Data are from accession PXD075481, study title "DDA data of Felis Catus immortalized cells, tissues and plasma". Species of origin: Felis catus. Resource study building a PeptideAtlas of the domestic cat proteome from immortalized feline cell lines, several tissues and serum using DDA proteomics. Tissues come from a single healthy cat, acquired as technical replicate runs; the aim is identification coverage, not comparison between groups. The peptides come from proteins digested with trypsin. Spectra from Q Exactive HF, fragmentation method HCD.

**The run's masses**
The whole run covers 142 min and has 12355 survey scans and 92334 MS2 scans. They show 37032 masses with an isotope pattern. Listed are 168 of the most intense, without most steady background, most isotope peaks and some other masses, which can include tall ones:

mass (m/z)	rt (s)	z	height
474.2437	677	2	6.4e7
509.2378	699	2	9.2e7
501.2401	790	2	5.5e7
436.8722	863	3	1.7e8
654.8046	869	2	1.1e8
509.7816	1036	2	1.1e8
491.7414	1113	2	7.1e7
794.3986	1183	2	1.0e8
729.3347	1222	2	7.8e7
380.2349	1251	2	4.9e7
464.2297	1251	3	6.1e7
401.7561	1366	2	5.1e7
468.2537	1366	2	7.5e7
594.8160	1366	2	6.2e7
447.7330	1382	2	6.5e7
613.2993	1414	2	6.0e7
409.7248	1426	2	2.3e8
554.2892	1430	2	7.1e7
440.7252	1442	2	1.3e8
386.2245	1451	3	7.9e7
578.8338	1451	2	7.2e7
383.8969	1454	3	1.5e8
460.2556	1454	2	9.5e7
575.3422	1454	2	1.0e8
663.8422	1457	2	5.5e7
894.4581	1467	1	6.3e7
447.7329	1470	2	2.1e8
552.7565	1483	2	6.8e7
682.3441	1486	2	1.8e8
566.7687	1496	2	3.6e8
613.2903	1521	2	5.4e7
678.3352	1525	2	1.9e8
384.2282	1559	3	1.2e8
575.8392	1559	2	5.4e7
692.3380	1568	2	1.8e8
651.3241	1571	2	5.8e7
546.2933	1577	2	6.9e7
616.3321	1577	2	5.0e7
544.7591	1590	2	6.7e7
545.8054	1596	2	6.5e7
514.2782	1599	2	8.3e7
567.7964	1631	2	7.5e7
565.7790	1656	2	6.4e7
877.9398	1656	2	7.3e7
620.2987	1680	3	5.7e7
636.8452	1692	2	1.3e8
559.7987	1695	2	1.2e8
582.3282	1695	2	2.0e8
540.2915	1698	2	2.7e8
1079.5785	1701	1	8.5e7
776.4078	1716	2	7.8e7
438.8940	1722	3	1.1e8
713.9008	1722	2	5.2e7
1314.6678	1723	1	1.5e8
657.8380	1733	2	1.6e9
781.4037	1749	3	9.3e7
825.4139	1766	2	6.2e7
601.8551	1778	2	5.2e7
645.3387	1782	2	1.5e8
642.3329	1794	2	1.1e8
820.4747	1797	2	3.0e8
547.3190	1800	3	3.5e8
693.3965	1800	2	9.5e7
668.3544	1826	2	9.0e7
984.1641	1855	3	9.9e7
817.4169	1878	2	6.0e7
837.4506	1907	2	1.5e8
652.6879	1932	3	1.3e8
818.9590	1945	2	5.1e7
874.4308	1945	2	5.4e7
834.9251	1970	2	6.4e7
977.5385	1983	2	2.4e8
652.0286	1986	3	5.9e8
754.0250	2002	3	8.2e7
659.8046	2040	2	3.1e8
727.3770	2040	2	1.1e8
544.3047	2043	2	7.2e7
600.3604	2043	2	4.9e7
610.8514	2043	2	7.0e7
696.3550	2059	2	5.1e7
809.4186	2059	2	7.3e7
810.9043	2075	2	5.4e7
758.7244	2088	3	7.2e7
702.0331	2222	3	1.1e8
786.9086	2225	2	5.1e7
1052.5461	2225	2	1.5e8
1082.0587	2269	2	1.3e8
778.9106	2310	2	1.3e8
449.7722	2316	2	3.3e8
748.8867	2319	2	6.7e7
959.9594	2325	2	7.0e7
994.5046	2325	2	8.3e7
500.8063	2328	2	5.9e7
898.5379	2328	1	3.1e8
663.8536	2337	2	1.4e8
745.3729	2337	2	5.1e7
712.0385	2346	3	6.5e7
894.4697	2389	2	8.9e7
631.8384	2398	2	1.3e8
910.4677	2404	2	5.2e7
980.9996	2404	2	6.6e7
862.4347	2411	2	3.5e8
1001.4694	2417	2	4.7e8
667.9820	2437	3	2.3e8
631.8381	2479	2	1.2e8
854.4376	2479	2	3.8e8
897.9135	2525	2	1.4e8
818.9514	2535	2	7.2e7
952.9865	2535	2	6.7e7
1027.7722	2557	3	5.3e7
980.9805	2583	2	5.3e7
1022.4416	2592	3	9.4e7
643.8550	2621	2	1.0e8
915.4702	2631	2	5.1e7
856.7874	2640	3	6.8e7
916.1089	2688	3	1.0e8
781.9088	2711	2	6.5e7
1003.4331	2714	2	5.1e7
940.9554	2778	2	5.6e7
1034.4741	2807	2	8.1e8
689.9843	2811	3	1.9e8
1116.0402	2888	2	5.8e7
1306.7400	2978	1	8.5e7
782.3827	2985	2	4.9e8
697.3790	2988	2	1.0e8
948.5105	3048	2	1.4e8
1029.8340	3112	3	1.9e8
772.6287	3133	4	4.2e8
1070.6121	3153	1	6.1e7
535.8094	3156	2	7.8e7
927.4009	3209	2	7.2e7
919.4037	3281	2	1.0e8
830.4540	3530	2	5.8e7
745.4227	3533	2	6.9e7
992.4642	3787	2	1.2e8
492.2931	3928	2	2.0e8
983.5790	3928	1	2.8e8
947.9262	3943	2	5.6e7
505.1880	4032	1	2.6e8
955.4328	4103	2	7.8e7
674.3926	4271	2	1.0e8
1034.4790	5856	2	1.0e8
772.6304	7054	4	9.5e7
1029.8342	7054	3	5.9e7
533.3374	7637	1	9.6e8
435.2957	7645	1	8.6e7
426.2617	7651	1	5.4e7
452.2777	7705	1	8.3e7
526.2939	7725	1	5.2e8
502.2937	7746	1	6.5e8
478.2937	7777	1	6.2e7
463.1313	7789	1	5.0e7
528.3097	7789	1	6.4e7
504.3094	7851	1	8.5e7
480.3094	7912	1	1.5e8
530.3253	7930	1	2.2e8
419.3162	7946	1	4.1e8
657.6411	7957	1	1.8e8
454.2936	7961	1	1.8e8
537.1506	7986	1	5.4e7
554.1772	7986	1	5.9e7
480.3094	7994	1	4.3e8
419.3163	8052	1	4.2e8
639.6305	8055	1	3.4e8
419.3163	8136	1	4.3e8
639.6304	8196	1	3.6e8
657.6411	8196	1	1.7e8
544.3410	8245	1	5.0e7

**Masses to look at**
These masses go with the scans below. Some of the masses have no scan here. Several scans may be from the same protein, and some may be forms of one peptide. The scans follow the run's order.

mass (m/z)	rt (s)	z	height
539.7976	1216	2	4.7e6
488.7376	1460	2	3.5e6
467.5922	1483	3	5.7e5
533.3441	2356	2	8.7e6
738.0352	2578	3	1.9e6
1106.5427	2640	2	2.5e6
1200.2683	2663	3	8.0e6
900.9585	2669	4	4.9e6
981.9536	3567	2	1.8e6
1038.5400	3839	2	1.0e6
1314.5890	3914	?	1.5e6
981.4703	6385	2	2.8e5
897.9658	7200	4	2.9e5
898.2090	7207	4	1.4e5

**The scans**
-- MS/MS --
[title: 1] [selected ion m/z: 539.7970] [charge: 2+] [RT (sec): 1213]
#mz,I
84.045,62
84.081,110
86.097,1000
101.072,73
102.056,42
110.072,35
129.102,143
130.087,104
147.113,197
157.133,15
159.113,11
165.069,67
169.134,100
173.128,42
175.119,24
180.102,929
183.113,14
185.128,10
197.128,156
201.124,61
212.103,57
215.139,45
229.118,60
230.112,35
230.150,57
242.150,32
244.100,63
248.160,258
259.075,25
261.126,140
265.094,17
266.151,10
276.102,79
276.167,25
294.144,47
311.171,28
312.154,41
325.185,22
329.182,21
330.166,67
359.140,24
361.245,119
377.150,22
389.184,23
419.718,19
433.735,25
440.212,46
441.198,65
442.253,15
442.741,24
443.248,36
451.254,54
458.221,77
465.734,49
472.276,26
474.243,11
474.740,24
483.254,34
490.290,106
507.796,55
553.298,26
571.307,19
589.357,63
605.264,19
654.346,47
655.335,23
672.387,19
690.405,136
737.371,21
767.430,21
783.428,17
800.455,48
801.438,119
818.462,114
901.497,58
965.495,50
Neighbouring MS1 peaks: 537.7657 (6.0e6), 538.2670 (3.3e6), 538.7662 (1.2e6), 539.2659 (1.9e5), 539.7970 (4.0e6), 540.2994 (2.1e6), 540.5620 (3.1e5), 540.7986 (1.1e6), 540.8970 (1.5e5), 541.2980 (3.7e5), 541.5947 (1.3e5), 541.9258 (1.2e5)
Putative peptide: IM(ox)QTVEITK - 99%
Source protein: Septin 4 (A0ABI7ZRM9)
Assignments:
* 147.113 = y1
* 248.160 = y2
* 361.245 = y3
* 490.290 = y4
* 589.357 = y5
* 690.405 = y6
* 818.462 = y7
* 965.495 = y8
* 483.254 = y8^2
* 261.126 = b2
* 389.184 = b3
* 129.102 = y1-H2O
* 130.087 = y1-NH3
* 230.150 = y2-H2O
* 472.276 = y4-H2O
* 672.387 = y6-H2O
* 800.455 = y7-H2O
* 801.438 = y7-NH3
* 901.497 = y8-CH4SO
* 451.254 = y8-CH4SO^2
* 474.243 = y8-H2O^2
* 474.740 = y8-NH3^2
* 197.128 = b2-CH4SO
* 325.185 = b3-CH4SO
* 654.346 = b6-CH4SO
* 767.430 = b7-CH4SO
* 507.796 = prec-CH4SO^2
* 173.128 = internal-TV-CO
* 183.113 = internal-TV-H2O
* 201.124 = internal-TV
* 212.103 = internal-QT-H2O
* 215.139 = internal-IT
* 229.118 = internal-VE
* 230.112 = internal-QT
* 276.102 = internal-M(ox)Q
* 311.171 = internal-QTV-H2O
* 312.154 = internal-TVE-H2O
* 329.182 = internal-QTV
* 330.166 = internal-TVE
* 359.140 = internal-M(ox)QT-H2O
* 377.150 = internal-M(ox)QT
* 443.248 = internal-TVEI
* 84.045 = imm. E-H2O
* 84.081 = imm. K-NH3
* 86.097 = imm. L/I
* 101.072 = imm. Q
* 102.056 = imm. E

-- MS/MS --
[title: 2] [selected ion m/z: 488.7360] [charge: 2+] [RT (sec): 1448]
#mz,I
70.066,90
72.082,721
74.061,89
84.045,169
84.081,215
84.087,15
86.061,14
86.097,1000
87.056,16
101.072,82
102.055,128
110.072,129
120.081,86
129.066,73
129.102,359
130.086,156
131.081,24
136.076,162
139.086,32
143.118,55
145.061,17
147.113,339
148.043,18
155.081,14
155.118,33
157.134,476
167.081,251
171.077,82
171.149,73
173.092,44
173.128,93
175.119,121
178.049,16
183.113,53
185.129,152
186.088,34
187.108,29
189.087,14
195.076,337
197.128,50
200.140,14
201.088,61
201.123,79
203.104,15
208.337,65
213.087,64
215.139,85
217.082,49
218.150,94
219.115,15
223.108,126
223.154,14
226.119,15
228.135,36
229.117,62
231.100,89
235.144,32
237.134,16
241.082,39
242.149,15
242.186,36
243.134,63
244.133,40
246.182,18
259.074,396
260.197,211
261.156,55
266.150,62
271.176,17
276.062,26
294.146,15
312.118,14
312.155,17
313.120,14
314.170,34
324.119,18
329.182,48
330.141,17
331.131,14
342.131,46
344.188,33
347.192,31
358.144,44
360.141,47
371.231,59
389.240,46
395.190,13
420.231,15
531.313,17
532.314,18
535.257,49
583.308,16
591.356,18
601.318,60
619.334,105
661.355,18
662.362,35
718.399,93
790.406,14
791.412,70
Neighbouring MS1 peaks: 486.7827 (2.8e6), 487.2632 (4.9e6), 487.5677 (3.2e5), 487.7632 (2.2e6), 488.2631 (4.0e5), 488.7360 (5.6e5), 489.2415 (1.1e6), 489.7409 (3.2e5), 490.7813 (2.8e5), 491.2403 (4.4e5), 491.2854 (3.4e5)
Putative peptide: (pyro)-QM(ox)VETELK - 99%
Source protein: 14-3-3 domain-containing protein (YWHAE, A0ABI8AMK1)
Assignments:
* 147.113 = y1
* 260.197 = y2
* 389.240 = y3
* 619.334 = y5
* 718.399 = y6
* 259.074 = b2
* 358.144 = b3
* 129.102 = y1-H2O
* 130.086 = y1-NH3
* 242.186 = y2-H2O
* 371.231 = y3-H2O
* 237.134 = y4-NH3^2
* 601.318 = y5-H2O
* 195.076 = b2-CH4SO
* 294.146 = b3-CH4SO
* 84.045 = a1
* 342.131 = internal-ETE-H2O
* 360.141 = internal-ETE
* 72.082 = imm. V
* 74.061 = imm. T
* 84.081 = imm. K-NH3
* 86.097 = imm. L/I
* 101.072 = imm. Q
* 102.055 = imm. E

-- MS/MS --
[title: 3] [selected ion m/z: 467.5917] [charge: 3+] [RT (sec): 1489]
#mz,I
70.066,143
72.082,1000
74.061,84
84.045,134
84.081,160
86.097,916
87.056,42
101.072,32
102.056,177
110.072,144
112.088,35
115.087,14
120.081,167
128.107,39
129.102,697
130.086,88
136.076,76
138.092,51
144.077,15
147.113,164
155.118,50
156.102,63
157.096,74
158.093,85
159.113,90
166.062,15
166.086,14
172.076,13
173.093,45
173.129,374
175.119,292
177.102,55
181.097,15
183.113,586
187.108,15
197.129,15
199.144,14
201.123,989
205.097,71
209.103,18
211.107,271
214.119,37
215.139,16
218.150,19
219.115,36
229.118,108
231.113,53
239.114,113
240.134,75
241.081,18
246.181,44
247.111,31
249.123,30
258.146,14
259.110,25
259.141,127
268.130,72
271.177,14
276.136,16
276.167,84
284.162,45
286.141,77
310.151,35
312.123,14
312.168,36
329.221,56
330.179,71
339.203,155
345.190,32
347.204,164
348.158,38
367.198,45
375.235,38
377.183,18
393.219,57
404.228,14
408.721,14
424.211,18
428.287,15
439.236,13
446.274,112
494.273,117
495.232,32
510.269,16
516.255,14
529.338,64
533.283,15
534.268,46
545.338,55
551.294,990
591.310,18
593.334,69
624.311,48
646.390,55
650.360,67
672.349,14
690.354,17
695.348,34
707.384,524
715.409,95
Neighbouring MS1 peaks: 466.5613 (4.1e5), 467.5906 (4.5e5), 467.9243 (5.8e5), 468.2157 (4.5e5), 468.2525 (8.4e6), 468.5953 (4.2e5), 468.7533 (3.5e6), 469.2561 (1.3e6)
Putative peptide: SITHANALTVM(ox)VK - 99%
Source protein: Anion exchange protein (SLC4A1, A0ABI7ZBZ1)
Assignments:
* 147.113 = y1
* 74.061 = y1^2
* 246.181 = y2
* 393.219 = y3
* 593.334 = y5
* 201.123 = b2
* 439.236 = b4
* 510.269 = b5
* 624.311 = b6
* 695.348 = b7
* 129.102 = y1-H2O
* 130.086 = y1-NH3
* 329.221 = y3-CH4SO
* 428.287 = y4-CH4SO
* 529.338 = y5-CH4SO
* 183.113 = b2-H2O
* 284.162 = b3-H2O
* 173.129 = a2
* 197.129 = internal-IT-H2O
* 209.103 = internal-HA
* 215.139 = internal-IT
* 219.115 = internal-VM(ox)-CO
* 239.114 = internal-TH
* 247.111 = internal-VM(ox)
* 310.151 = internal-THA
* 348.158 = internal-TVM(ox)
* 72.082 = imm. V
* 84.081 = imm. K-NH3
* 86.097 = imm. L/I
* 87.056 = imm. N
* 110.072 = imm. H
Looks chimeric with: EVGVGFATR [z=2] - y1 175.119, b2 229.118, y2 276.167, b3 286.141, y3 347.204, y4 494.273, y5 551.294, y6 650.360, y7 707.384

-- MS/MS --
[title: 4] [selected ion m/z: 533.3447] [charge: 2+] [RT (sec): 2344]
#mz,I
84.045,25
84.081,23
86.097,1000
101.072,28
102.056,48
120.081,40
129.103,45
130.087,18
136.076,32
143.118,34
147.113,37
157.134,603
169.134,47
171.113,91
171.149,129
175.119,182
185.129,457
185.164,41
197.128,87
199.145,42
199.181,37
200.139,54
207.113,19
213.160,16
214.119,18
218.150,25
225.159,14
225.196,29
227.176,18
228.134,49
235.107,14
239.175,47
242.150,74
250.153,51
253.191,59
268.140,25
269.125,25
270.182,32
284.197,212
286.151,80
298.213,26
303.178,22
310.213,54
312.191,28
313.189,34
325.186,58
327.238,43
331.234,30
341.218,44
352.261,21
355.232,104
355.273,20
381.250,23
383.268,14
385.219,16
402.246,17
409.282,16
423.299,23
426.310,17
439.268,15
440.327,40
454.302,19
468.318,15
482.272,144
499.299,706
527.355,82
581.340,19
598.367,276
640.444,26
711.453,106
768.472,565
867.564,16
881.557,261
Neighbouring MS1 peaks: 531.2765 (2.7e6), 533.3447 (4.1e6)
Putative peptide: ALLGLVPVQR - 99%
Source protein: Anion exchange protein (SLC4A1, A0ABI7ZBZ1)
Assignments:
* 175.119 = y1
* 303.178 = y2
* 402.246 = y3
* 499.299 = y4
* 598.367 = y5
* 711.453 = y6
* 768.472 = y7
* 881.557 = y8
* 185.129 = b2
* 298.213 = b3
* 355.232 = b4
* 468.318 = b5
* 286.151 = y2-NH3
* 385.219 = y3-NH3
* 482.272 = y4-NH3
* 581.340 = y5-NH3
* 157.134 = a2
* 327.238 = a4
* 440.327 = a5
* 143.118 = internal-LG-CO
* 169.134 = internal-VP-CO
* 171.113 = internal-LG
* 185.164 = internal-LV-CO
* 197.128 = internal-VP
* 199.181 = internal-LL-CO
* 200.139 = internal-VQ-CO
* 213.160 = internal-LV
* 227.176 = internal-LL
* 228.134 = internal-VQ
* 270.182 = internal-GLV
* 284.197 = internal-LLG
* 310.213 = internal-LVP
* 325.186 = internal-PVQ
* 383.268 = internal-LGLV
* 409.282 = internal-LVPV
* 84.045 = imm. Q-NH3
* 86.097 = imm. L/I
* 101.072 = imm. Q

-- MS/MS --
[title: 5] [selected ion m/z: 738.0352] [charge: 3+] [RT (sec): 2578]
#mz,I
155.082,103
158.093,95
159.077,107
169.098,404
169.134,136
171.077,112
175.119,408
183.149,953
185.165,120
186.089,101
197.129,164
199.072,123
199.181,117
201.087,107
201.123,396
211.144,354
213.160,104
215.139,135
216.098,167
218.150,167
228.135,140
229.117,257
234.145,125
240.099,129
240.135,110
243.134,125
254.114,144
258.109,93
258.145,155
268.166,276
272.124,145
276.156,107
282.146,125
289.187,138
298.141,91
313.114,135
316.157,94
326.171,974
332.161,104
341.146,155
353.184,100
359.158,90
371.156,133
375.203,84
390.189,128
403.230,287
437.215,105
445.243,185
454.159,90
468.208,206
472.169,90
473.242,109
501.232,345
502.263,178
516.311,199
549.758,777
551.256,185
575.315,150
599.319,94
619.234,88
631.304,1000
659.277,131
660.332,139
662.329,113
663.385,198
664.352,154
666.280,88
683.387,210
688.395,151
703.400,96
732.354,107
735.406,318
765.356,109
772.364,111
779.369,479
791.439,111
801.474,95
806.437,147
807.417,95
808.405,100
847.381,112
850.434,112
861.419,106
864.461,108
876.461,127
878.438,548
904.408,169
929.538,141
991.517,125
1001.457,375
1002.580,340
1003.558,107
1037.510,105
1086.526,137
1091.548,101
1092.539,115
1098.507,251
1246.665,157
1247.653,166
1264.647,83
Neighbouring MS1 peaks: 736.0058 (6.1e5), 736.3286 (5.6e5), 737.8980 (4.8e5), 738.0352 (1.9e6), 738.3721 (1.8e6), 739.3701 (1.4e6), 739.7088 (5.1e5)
Putative peptide: ESGTDFPIPAVPPGTDPETER - 90%
Source protein: Septin 4 (A0ABI7ZRM9)
Assignments:
* 175.119 = y1
* 631.304 = y5
* 316.157 = y5^2
* 904.408 = y8
* 1001.457 = y9
* 501.232 = y9^2
* 1098.507 = y10
* 549.758 = y10^2
* 847.381 = b8
* 158.093 = y1-NH3
* 199.072 = b2-H2O
* 472.169 = b5-H2O
* 619.234 = b6-H2O
* 268.166 = internal-PAV
* 353.184 = internal-PPGT
* 371.156 = internal-PGTD
* 468.208 = internal-PPGTD
* 473.242 = internal-DFPI
Looks chimeric with: LGEHNIDVLEGNEQFINAAK [z=3] - y2 218.150, y3 289.187, y4 403.230, b4 437.215, b5 551.256, y6 663.385, b7 779.369, y7 791.439, b8 878.438, b9 991.517, y10 1091.548

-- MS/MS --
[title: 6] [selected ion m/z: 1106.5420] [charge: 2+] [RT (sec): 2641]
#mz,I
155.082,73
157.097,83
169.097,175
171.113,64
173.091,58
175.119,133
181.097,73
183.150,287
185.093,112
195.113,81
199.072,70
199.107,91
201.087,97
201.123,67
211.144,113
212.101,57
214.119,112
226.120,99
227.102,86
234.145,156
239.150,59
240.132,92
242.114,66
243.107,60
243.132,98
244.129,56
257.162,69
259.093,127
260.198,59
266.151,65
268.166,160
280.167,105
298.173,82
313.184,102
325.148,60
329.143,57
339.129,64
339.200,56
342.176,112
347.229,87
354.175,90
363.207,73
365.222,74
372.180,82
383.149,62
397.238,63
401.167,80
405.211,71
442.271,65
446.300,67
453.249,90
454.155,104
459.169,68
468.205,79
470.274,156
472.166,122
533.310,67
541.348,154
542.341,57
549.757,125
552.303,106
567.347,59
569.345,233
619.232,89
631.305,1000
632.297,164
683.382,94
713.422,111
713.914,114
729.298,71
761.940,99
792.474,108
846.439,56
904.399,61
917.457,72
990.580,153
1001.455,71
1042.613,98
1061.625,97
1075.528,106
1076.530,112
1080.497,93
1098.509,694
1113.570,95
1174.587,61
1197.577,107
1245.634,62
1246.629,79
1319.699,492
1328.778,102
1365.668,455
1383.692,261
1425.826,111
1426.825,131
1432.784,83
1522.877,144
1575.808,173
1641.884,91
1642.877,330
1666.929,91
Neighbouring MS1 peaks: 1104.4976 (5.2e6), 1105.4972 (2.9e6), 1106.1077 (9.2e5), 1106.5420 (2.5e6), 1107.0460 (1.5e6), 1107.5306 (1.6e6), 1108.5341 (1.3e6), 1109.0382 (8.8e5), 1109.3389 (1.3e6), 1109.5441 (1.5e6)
The same neutral mass as scan 5, at another charge. The peaks in common include that scan's y1, y5, y8, y9, y10 and y10^2.
Putative peptide: ESGTDFPIPAVPPGTDPETER - 90%
Source protein: Septin 4 (A0ABI7ZRM9)
Assignments:
* 175.119 = y1
* 405.211 = y3
* 631.305 = y5
* 904.399 = y8
* 1001.455 = y9
* 1098.509 = y10
* 549.757 = y10^2
* 1197.577 = y11
* 1575.808 = y15
* 1365.668 = b14
* 1080.497 = y10-H2O
* 199.072 = b2-H2O
* 472.166 = b5-H2O
* 619.232 = b6-H2O
* 268.166 = internal-PAV
* 365.222 = internal-PAVP

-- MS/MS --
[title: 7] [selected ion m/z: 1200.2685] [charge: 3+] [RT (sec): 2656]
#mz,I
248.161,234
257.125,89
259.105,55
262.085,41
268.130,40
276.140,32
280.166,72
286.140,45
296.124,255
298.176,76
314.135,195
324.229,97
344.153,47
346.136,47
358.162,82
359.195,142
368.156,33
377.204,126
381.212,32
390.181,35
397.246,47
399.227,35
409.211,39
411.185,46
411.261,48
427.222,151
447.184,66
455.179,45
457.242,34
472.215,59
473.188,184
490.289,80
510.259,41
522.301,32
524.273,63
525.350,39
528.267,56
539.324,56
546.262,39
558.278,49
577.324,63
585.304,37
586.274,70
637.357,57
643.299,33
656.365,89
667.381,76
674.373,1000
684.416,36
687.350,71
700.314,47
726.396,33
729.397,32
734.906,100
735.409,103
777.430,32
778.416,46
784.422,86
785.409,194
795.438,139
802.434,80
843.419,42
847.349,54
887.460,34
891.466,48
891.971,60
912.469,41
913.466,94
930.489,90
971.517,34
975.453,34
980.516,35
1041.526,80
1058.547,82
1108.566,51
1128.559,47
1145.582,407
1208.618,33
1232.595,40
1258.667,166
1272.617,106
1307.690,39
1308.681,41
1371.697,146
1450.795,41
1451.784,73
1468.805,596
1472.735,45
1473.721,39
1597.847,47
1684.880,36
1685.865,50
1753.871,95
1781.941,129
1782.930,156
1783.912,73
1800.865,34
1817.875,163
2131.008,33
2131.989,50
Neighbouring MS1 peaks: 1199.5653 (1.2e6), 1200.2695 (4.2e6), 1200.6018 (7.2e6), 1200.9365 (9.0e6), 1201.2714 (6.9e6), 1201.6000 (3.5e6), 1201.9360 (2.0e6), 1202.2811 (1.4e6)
Putative peptide: DLEDLGGM(ox)KPTVVTSSGNPSEPLLSQQQPSLETK - 99%
Source protein: Anion exchange protein (SLC4A1, A0ABI7ZBZ1)
Assignments:
* 248.161 = y2
* 377.204 = y3
* 490.289 = y4
* 577.324 = y5
* 674.373 = y6
* 802.434 = y7
* 930.489 = y8
* 1058.547 = y9
* 1145.582 = y10
* 1258.667 = y11
* 1468.805 = y13
* 734.906 = y13^2
* 1597.847 = y14
* 1684.880 = y15
* 1781.941 = y16
* 891.466 = y16^2
* 358.162 = b3
* 473.188 = b4
* 586.274 = b5
* 643.299 = b6
* 700.314 = b7
* 847.349 = b8
* 975.453 = b9
* 1272.617 = b12
* 1371.697 = b13
* 1472.735 = b14
* 1817.875 = b18
* 2131.008 = b21
* 359.195 = y3-H2O
* 656.365 = y6-H2O
* 784.422 = y7-H2O
* 785.409 = y7-NH3
* 913.466 = y8-NH3
* 1041.526 = y9-NH3
* 1128.559 = y10-NH3
* 1450.795 = y13-H2O
* 1451.784 = y13-NH3
* 726.396 = y13-NH3^2
* 455.179 = b4-H2O
* 1208.618 = b12-CH4SO
* 1307.690 = b13-CH4SO
* 1753.871 = b18-CH4SO
* 558.278 = a5
* 257.125 = internal-QQ
* 259.105 = internal-SGN
* 262.085 = internal-GGM(ox)
* 276.140 = internal-M(ox)K
* 280.166 = internal-PTV-H2O
* 286.140 = internal-DLG
* 296.124 = internal-PSE-H2O
* 298.176 = internal-PTV
* 314.135 = internal-PSE
* 324.229 = internal-PLL
* 346.136 = internal-SSGN
* 390.181 = internal-GGM(ox)K
* 397.246 = internal-PTVV
* 411.261 = internal-PLLS
* 427.222 = internal-SEPL
* 457.242 = internal-LSQQ
* 472.215 = internal-SQQQ
* 524.273 = internal-PSEPL
* 528.267 = internal-PSLET
* 539.324 = internal-PLLSQ
* 637.357 = internal-PSEPLL
* 667.381 = internal-PLLSQQ
* 735.409 = y13^2 isotope
* 891.971 = y16^2 isotope
* 1782.930 = y16 isotope

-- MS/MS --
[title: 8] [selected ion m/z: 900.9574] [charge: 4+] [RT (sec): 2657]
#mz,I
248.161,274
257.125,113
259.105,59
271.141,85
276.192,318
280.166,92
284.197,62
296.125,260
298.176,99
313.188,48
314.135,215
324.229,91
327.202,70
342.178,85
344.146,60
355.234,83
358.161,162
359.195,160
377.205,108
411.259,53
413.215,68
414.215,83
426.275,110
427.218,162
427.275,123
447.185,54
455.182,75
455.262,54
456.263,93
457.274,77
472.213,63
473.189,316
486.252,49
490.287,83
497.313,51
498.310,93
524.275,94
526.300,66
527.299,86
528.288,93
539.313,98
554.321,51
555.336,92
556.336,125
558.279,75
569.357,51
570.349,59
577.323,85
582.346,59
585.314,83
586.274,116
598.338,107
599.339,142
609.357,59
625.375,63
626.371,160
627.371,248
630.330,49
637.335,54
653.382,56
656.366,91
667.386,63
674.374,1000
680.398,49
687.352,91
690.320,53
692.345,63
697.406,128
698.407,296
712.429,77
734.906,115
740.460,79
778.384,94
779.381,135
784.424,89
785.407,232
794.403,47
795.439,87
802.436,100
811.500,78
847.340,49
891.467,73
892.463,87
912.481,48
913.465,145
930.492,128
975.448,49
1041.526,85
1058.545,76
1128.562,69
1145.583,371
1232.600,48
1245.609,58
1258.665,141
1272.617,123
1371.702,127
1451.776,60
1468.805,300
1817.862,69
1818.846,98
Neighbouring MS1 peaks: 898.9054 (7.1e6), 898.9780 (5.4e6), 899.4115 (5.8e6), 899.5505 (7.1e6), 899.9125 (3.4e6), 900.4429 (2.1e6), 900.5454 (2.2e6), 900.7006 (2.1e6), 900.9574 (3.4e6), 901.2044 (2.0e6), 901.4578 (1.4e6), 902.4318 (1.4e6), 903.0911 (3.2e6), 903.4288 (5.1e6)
Putative peptide: DLEDLGGM(ox)KPTVVTSSGNPSEPLLSQQQPSLETK isolated at M+2 - 85% / DLEDLGGM(ox)KPTVVTSSGN(deam)PSEPLLSQQQPSLETK isolated at M+1 - 10%
Deamidation and a 13C precursor both add about 1 Da.
Source protein: Anion exchange protein (SLC4A1, A0ABI7ZBZ1)
Assignments (best match):
* 248.161 = y2
* 377.205 = y3
* 490.287 = y4
* 577.323 = y5
* 674.374 = y6
* 802.436 = y7
* 930.492 = y8
* 1058.545 = y9
* 1145.583 = y10
* 1258.665 = y11
* 1468.805 = y13
* 734.906 = y13^2
* 891.467 = y16^2
* 358.161 = b3
* 473.189 = b4
* 586.274 = b5
* 975.448 = b9
* 1272.617 = b12
* 1817.862 = b18
* 359.195 = y3-H2O
* 656.366 = y6-H2O
* 784.424 = y7-H2O
* 785.407 = y7-NH3
* 912.481 = y8-H2O
* 913.465 = y8-NH3
* 1041.526 = y9-NH3
* 1128.562 = y10-NH3
* 1451.776 = y13-NH3
* 455.182 = b4-H2O
* 558.279 = a5
* 257.125 = internal-QQ
* 259.105 = internal-SGN
* 280.166 = internal-PTV-H2O
* 296.125 = internal-PSE-H2O
* 298.176 = internal-PTV
* 314.135 = internal-PSE
* 324.229 = internal-PLL
* 327.202 = internal-KPT
* 411.259 = internal-PLLS
* 426.275 = internal-KPTV
* 427.218 = internal-SEPL
* 472.213 = internal-SQQQ
* 524.275 = internal-PSEPL

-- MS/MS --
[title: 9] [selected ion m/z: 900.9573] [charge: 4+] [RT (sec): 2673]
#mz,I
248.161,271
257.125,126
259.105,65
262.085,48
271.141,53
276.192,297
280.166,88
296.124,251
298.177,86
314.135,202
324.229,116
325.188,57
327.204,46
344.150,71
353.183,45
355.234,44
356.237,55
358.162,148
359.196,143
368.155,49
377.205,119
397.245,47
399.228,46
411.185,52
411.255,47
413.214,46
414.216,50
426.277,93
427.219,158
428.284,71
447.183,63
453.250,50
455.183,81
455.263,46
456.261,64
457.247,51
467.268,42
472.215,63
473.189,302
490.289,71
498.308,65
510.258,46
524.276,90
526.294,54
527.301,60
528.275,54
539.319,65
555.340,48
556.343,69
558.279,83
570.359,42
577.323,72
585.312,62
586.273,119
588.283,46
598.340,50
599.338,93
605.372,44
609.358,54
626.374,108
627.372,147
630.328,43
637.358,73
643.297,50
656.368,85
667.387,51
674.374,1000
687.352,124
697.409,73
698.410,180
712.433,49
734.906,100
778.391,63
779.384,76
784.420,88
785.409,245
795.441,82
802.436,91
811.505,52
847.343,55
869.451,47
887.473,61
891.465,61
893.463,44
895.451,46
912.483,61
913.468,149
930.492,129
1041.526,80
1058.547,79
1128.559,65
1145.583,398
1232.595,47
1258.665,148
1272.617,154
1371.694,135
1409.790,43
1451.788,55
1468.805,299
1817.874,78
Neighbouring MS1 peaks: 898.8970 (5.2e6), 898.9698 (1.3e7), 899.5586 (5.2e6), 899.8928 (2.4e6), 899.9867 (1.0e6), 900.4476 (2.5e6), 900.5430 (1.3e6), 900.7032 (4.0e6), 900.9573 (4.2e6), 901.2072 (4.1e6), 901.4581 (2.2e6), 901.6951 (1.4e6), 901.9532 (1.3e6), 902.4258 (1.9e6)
Putative peptide: DLEDLGGM(ox)KPTVVTSSGNPSEPLLSQQQPSLETK isolated at M+2 - 85% / DLEDLGGMKP(ox)TVVTSSGNPSEPLLSQQQPSLETK isolated at M+2 - 5% / DLEDLGGM(ox)KPTVVTSSGN(deam)PSEPLLSQQQPSLETK isolated at M+1 - 5%
Source protein: Anion exchange protein (SLC4A1, A0ABI7ZBZ1)
Assignments (best match):
* 248.161 = y2
* 377.205 = y3
* 490.289 = y4
* 577.323 = y5
* 674.374 = y6
* 802.436 = y7
* 930.492 = y8
* 1058.547 = y9
* 1145.583 = y10
* 1258.665 = y11
* 1468.805 = y13
* 734.906 = y13^2
* 891.465 = y16^2
* 358.162 = b3
* 473.189 = b4
* 586.273 = b5
* 643.297 = b6
* 1272.617 = b12
* 1371.694 = b13
* 1817.874 = b18
* 359.196 = y3-H2O
* 656.368 = y6-H2O
* 784.420 = y7-H2O
* 785.409 = y7-NH3
* 912.483 = y8-H2O
* 913.468 = y8-NH3
* 1041.526 = y9-NH3
* 1128.559 = y10-NH3
* 1451.788 = y13-NH3
* 455.183 = b4-H2O
* 558.279 = a5
* 257.125 = internal-QQ
* 259.105 = internal-SGN
* 262.085 = internal-GGM(ox)
* 280.166 = internal-PTV-H2O
* 296.124 = internal-PSE-H2O
* 298.177 = internal-PTV
* 314.135 = internal-PSE
* 324.229 = internal-PLL
* 327.204 = internal-KPT
* 397.245 = internal-PTVV
* 427.219 = internal-SEPL
* 472.215 = internal-SQQQ
* 524.276 = internal-PSEPL
* 539.319 = internal-PLLSQ
* 637.358 = internal-PSEPLL

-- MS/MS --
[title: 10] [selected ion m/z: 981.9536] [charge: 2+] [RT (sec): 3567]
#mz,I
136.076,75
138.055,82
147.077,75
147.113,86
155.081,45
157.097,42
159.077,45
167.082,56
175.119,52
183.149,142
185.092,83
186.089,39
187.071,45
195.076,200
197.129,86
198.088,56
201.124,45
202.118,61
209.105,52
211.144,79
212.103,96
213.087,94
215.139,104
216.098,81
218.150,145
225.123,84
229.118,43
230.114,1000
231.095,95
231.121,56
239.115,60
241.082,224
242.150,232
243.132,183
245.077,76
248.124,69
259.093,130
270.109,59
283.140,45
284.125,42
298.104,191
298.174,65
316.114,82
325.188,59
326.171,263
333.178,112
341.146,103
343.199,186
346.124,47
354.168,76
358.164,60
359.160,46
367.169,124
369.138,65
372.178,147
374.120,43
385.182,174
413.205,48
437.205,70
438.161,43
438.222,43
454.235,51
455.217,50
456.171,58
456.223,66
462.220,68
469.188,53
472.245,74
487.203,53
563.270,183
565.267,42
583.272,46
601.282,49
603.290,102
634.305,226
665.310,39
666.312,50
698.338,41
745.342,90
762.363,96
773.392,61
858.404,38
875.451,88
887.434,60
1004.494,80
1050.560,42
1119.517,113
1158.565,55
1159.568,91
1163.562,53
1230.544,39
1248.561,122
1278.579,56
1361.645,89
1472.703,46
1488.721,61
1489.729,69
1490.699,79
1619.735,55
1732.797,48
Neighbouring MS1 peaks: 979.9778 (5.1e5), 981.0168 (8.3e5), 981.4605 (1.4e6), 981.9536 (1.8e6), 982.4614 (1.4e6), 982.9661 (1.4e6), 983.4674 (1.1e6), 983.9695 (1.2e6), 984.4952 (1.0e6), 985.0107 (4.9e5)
Putative peptide: EEGASPLDFENGLFAHTQ isolated at M+1 - 99%
Source protein: Vesicle-fusing ATPase (NSF, A0ABI7Y218)
Assignments:
* 147.077 = y1
* 248.124 = y2
* 385.182 = y3
* 456.223 = y4
* 603.290 = y5
* 773.392 = y7
* 887.434 = y8
* 1163.562 = y10
* 1278.579 = y11
* 1488.721 = y13
* 259.093 = b2
* 316.114 = b3
* 230.114 = y2-H2O
* 367.169 = y3-H2O
* 241.082 = b2-H2O
* 298.104 = b3-H2O
* 369.138 = b4-H2O
* 456.171 = b5-H2O
* 666.312 = b7-H2O
* 231.095 = a2
* 198.088 = internal-GAS-H2O
* 216.098 = internal-GAS
* 298.174 = internal-SPL
* 326.171 = internal-PLD
* 413.205 = internal-SPLD
* 1489.729 = y13 isotope

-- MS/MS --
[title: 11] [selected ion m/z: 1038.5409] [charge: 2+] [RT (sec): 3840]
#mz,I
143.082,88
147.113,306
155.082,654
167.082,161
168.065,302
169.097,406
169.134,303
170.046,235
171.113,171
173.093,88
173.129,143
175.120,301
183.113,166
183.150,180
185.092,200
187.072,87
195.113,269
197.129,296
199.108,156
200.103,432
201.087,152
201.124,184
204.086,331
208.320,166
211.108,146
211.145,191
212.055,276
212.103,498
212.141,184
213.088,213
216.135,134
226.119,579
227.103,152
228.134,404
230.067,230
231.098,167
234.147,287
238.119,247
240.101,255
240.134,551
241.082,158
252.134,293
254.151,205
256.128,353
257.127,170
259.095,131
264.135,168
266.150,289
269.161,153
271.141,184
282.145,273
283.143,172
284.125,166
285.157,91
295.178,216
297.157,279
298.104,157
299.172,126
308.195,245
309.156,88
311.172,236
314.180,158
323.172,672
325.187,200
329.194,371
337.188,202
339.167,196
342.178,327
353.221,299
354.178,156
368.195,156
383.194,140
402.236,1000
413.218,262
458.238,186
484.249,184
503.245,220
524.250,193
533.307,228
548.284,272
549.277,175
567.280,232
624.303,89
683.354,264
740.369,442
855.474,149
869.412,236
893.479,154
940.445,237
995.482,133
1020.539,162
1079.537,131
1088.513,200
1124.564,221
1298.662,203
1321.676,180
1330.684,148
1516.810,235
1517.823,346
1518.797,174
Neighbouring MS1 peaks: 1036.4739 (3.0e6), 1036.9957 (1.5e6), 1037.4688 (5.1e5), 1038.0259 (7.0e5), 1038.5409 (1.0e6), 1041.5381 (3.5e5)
Putative peptide: not identified

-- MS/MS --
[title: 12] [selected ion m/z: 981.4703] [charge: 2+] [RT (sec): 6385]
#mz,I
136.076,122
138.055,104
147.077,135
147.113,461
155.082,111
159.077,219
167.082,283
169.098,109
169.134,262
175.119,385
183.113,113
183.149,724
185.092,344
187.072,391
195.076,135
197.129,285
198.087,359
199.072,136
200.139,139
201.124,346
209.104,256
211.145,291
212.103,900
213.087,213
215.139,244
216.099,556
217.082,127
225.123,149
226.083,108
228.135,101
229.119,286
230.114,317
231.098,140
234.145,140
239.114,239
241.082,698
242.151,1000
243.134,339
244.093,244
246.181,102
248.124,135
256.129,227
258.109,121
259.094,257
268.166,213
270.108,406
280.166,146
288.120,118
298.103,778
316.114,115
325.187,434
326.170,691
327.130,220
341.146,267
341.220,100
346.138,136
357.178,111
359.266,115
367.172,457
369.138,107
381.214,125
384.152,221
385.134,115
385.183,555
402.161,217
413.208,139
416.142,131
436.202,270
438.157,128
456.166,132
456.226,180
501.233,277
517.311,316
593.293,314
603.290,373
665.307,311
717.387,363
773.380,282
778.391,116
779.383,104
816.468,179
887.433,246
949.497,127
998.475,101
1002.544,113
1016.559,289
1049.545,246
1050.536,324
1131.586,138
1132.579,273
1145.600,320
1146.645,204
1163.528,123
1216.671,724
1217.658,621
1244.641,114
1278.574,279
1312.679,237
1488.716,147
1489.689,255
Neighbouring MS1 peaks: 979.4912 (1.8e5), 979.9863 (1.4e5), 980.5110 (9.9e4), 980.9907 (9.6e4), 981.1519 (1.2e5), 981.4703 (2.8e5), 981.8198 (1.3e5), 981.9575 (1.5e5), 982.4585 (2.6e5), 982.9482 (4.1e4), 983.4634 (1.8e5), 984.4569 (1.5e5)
Putative peptide: EEGASPLDFENGLFAHTQ - 90%
Source protein: Vesicle-fusing ATPase (NSF, A0ABI7Y218)
Assignments:
* 147.077 = y1
* 248.124 = y2
* 385.183 = y3
* 456.226 = y4
* 603.290 = y5
* 773.380 = y7
* 887.433 = y8
* 1163.528 = y10
* 1278.574 = y11
* 1488.716 = y13
* 259.094 = b2
* 316.114 = b3
* 230.114 = y2-H2O
* 367.172 = y3-H2O
* 998.475 = y9-H2O
* 779.383 = y14-H2O^2
* 241.082 = b2-H2O
* 298.103 = b3-H2O
* 369.138 = b4-H2O
* 456.166 = b5-H2O
* 231.098 = a2
* 288.120 = a3
* 198.087 = internal-GAS-H2O
* 216.099 = internal-GAS
* 256.129 = internal-ASP
* 258.109 = internal-EGA
* 326.170 = internal-PLD

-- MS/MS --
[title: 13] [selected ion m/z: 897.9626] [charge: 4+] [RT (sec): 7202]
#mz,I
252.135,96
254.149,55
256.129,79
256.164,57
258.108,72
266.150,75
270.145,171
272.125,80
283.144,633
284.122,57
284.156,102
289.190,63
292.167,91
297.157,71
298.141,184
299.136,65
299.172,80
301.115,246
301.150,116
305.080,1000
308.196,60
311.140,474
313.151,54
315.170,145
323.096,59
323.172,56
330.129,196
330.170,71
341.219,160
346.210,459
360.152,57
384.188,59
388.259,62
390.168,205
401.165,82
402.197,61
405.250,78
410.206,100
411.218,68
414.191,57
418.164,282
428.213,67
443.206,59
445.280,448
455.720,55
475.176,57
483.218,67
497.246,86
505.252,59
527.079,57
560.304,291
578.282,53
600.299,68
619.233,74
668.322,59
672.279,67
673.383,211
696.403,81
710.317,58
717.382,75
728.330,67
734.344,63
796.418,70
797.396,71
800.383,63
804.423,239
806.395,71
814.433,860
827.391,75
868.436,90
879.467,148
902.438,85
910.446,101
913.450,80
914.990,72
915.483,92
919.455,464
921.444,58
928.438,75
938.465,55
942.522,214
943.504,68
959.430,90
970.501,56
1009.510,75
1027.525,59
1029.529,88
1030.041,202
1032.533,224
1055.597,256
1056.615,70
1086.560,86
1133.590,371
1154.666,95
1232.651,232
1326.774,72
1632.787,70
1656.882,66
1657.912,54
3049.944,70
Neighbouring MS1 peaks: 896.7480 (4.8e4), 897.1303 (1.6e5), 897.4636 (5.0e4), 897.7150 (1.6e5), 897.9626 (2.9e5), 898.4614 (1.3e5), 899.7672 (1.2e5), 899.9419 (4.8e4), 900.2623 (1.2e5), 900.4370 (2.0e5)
Putative peptide: YFVSSGSVTVNADSSVQLLAEEAVTLDMLDVGAAK isolated at M+2 - 95%
Source protein: ATP synthase F(1) complex subunit delta, mitochondrial (ATP5F1D, A0ABI7ZYB1)
Assignments:
* 289.190 = y3
* 346.210 = y4
* 445.280 = y5
* 560.304 = y6
* 673.383 = y7
* 804.423 = y8
* 919.455 = y9
* 1032.533 = y10
* 1133.590 = y11
* 1232.651 = y12
* 1632.787 = y16
* 311.140 = b2
* 410.206 = b3
* 497.246 = b4
* 728.330 = b7
* 827.391 = b8
* 928.438 = b9
* 1027.525 = b10
* 902.438 = y9-NH3
* 710.317 = b7-H2O
* 910.446 = b9-H2O
* 1009.510 = b10-H2O
* 283.144 = a2
* 272.125 = internal-DVG
* 299.172 = internal-VGAA
* 301.115 = internal-NAD
* 330.129 = internal-AEE
* 341.219 = internal-VQL
* 401.165 = internal-AEEA
* 402.197 = internal-SSVQ

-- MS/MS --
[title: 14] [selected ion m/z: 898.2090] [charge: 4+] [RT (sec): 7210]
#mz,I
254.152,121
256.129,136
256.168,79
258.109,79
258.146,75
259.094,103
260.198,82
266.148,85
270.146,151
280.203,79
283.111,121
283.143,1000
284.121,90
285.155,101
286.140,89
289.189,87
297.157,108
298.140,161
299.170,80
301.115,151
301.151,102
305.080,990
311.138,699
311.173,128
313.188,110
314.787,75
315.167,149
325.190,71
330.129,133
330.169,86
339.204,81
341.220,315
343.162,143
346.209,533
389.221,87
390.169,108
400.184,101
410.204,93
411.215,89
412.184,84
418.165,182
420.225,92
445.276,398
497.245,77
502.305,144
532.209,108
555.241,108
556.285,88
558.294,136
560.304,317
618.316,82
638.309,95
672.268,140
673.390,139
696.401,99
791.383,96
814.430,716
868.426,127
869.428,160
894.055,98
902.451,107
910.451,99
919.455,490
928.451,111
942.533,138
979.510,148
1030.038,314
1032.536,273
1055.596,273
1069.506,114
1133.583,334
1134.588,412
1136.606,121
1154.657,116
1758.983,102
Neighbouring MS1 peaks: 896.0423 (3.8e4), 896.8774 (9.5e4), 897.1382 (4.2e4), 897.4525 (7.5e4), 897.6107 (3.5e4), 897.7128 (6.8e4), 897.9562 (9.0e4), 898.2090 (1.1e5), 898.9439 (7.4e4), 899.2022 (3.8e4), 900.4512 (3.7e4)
Putative peptide: YFVSSGSVTVNADSSVQLLAEEAVTLDMLDVGAAK isolated at M+3 - 75% / YFVSSGSVTVN(deam)ADSSVQLLAEEAVTLDMLDVGAAK isolated at M+2 - 10%
Deamidation and a 13C precursor both add about 1 Da.
Source protein: ATP synthase F(1) complex subunit delta, mitochondrial (ATP5F1D, A0ABI7ZYB1)
Assignments (best match):
* 289.189 = y3
* 346.209 = y4
* 445.276 = y5
* 560.304 = y6
* 673.390 = y7
* 919.455 = y9
* 1032.536 = y10
* 1133.583 = y11
* 311.138 = b2
* 410.204 = b3
* 497.245 = b4
* 928.451 = b9
* 558.294 = y11-H2O^2
* 283.143 = a2
* 285.155 = internal-VNA
* 297.157 = internal-TVN-H2O
* 299.170 = internal-VGAA
* 301.115 = internal-NAD
* 315.167 = internal-TVN
* 330.129 = internal-AEE
* 341.220 = internal-VQL
* 343.162 = internal-DVGA
* 400.184 = internal-VNAD
* 1134.588 = y11 isotope

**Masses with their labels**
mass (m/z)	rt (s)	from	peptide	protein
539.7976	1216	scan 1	IM(ox)QTVEITK	Septin 4 (A0ABI7ZRM9)
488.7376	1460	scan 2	(pyro)-QM(ox)VETELK	YWHAE
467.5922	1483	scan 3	SITHANALTVM(ox)VK	SLC4A1
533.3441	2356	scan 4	ALLGLVPVQR	SLC4A1
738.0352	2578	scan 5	ESGTDFPIPAVPPGTDPETER	Septin 4 (A0ABI7ZRM9)
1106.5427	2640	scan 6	ESGTDFPIPAVPPGTDPETER	Septin 4 (A0ABI7ZRM9)
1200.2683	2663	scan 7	DLEDLGGM(ox)KPTVVTSSGNPSEPLLSQQQPSLETK	SLC4A1
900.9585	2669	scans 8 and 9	DLEDLGGM(ox)KPTVVTSSGNPSEPLLSQQQPSLETK isolated at M+2	SLC4A1
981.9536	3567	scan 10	EEGASPLDFENGLFAHTQ isolated at M+1	NSF
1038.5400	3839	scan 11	no label	-
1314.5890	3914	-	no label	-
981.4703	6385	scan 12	EEGASPLDFENGLFAHTQ	NSF
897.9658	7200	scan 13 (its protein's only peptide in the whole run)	YFVSSGSVTVNADSSVQLLAEEAVTLDMLDVGAAK isolated at M+2	ATP5F1D (rests on one peptide)
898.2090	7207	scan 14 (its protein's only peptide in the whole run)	YFVSSGSVTVNADSSVQLLAEEAVTLDMLDVGAAK isolated at M+3 (uncertain)	ATP5F1D (rests on one peptide)

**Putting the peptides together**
- Scans 1, 5 and 6: 2 peptides of Septin 4 (A0ABI7ZRM9). These scans cover residues 741-749 and 990-1010 of its 1037 residues.
- Scans 3, 4, 7, 8 and 9: 3 peptides of Anion exchange protein (SLC4A1, A0ABI7ZBZ1). These scans cover residues 202-235, 375-384 and 779-791 of its 960 residues.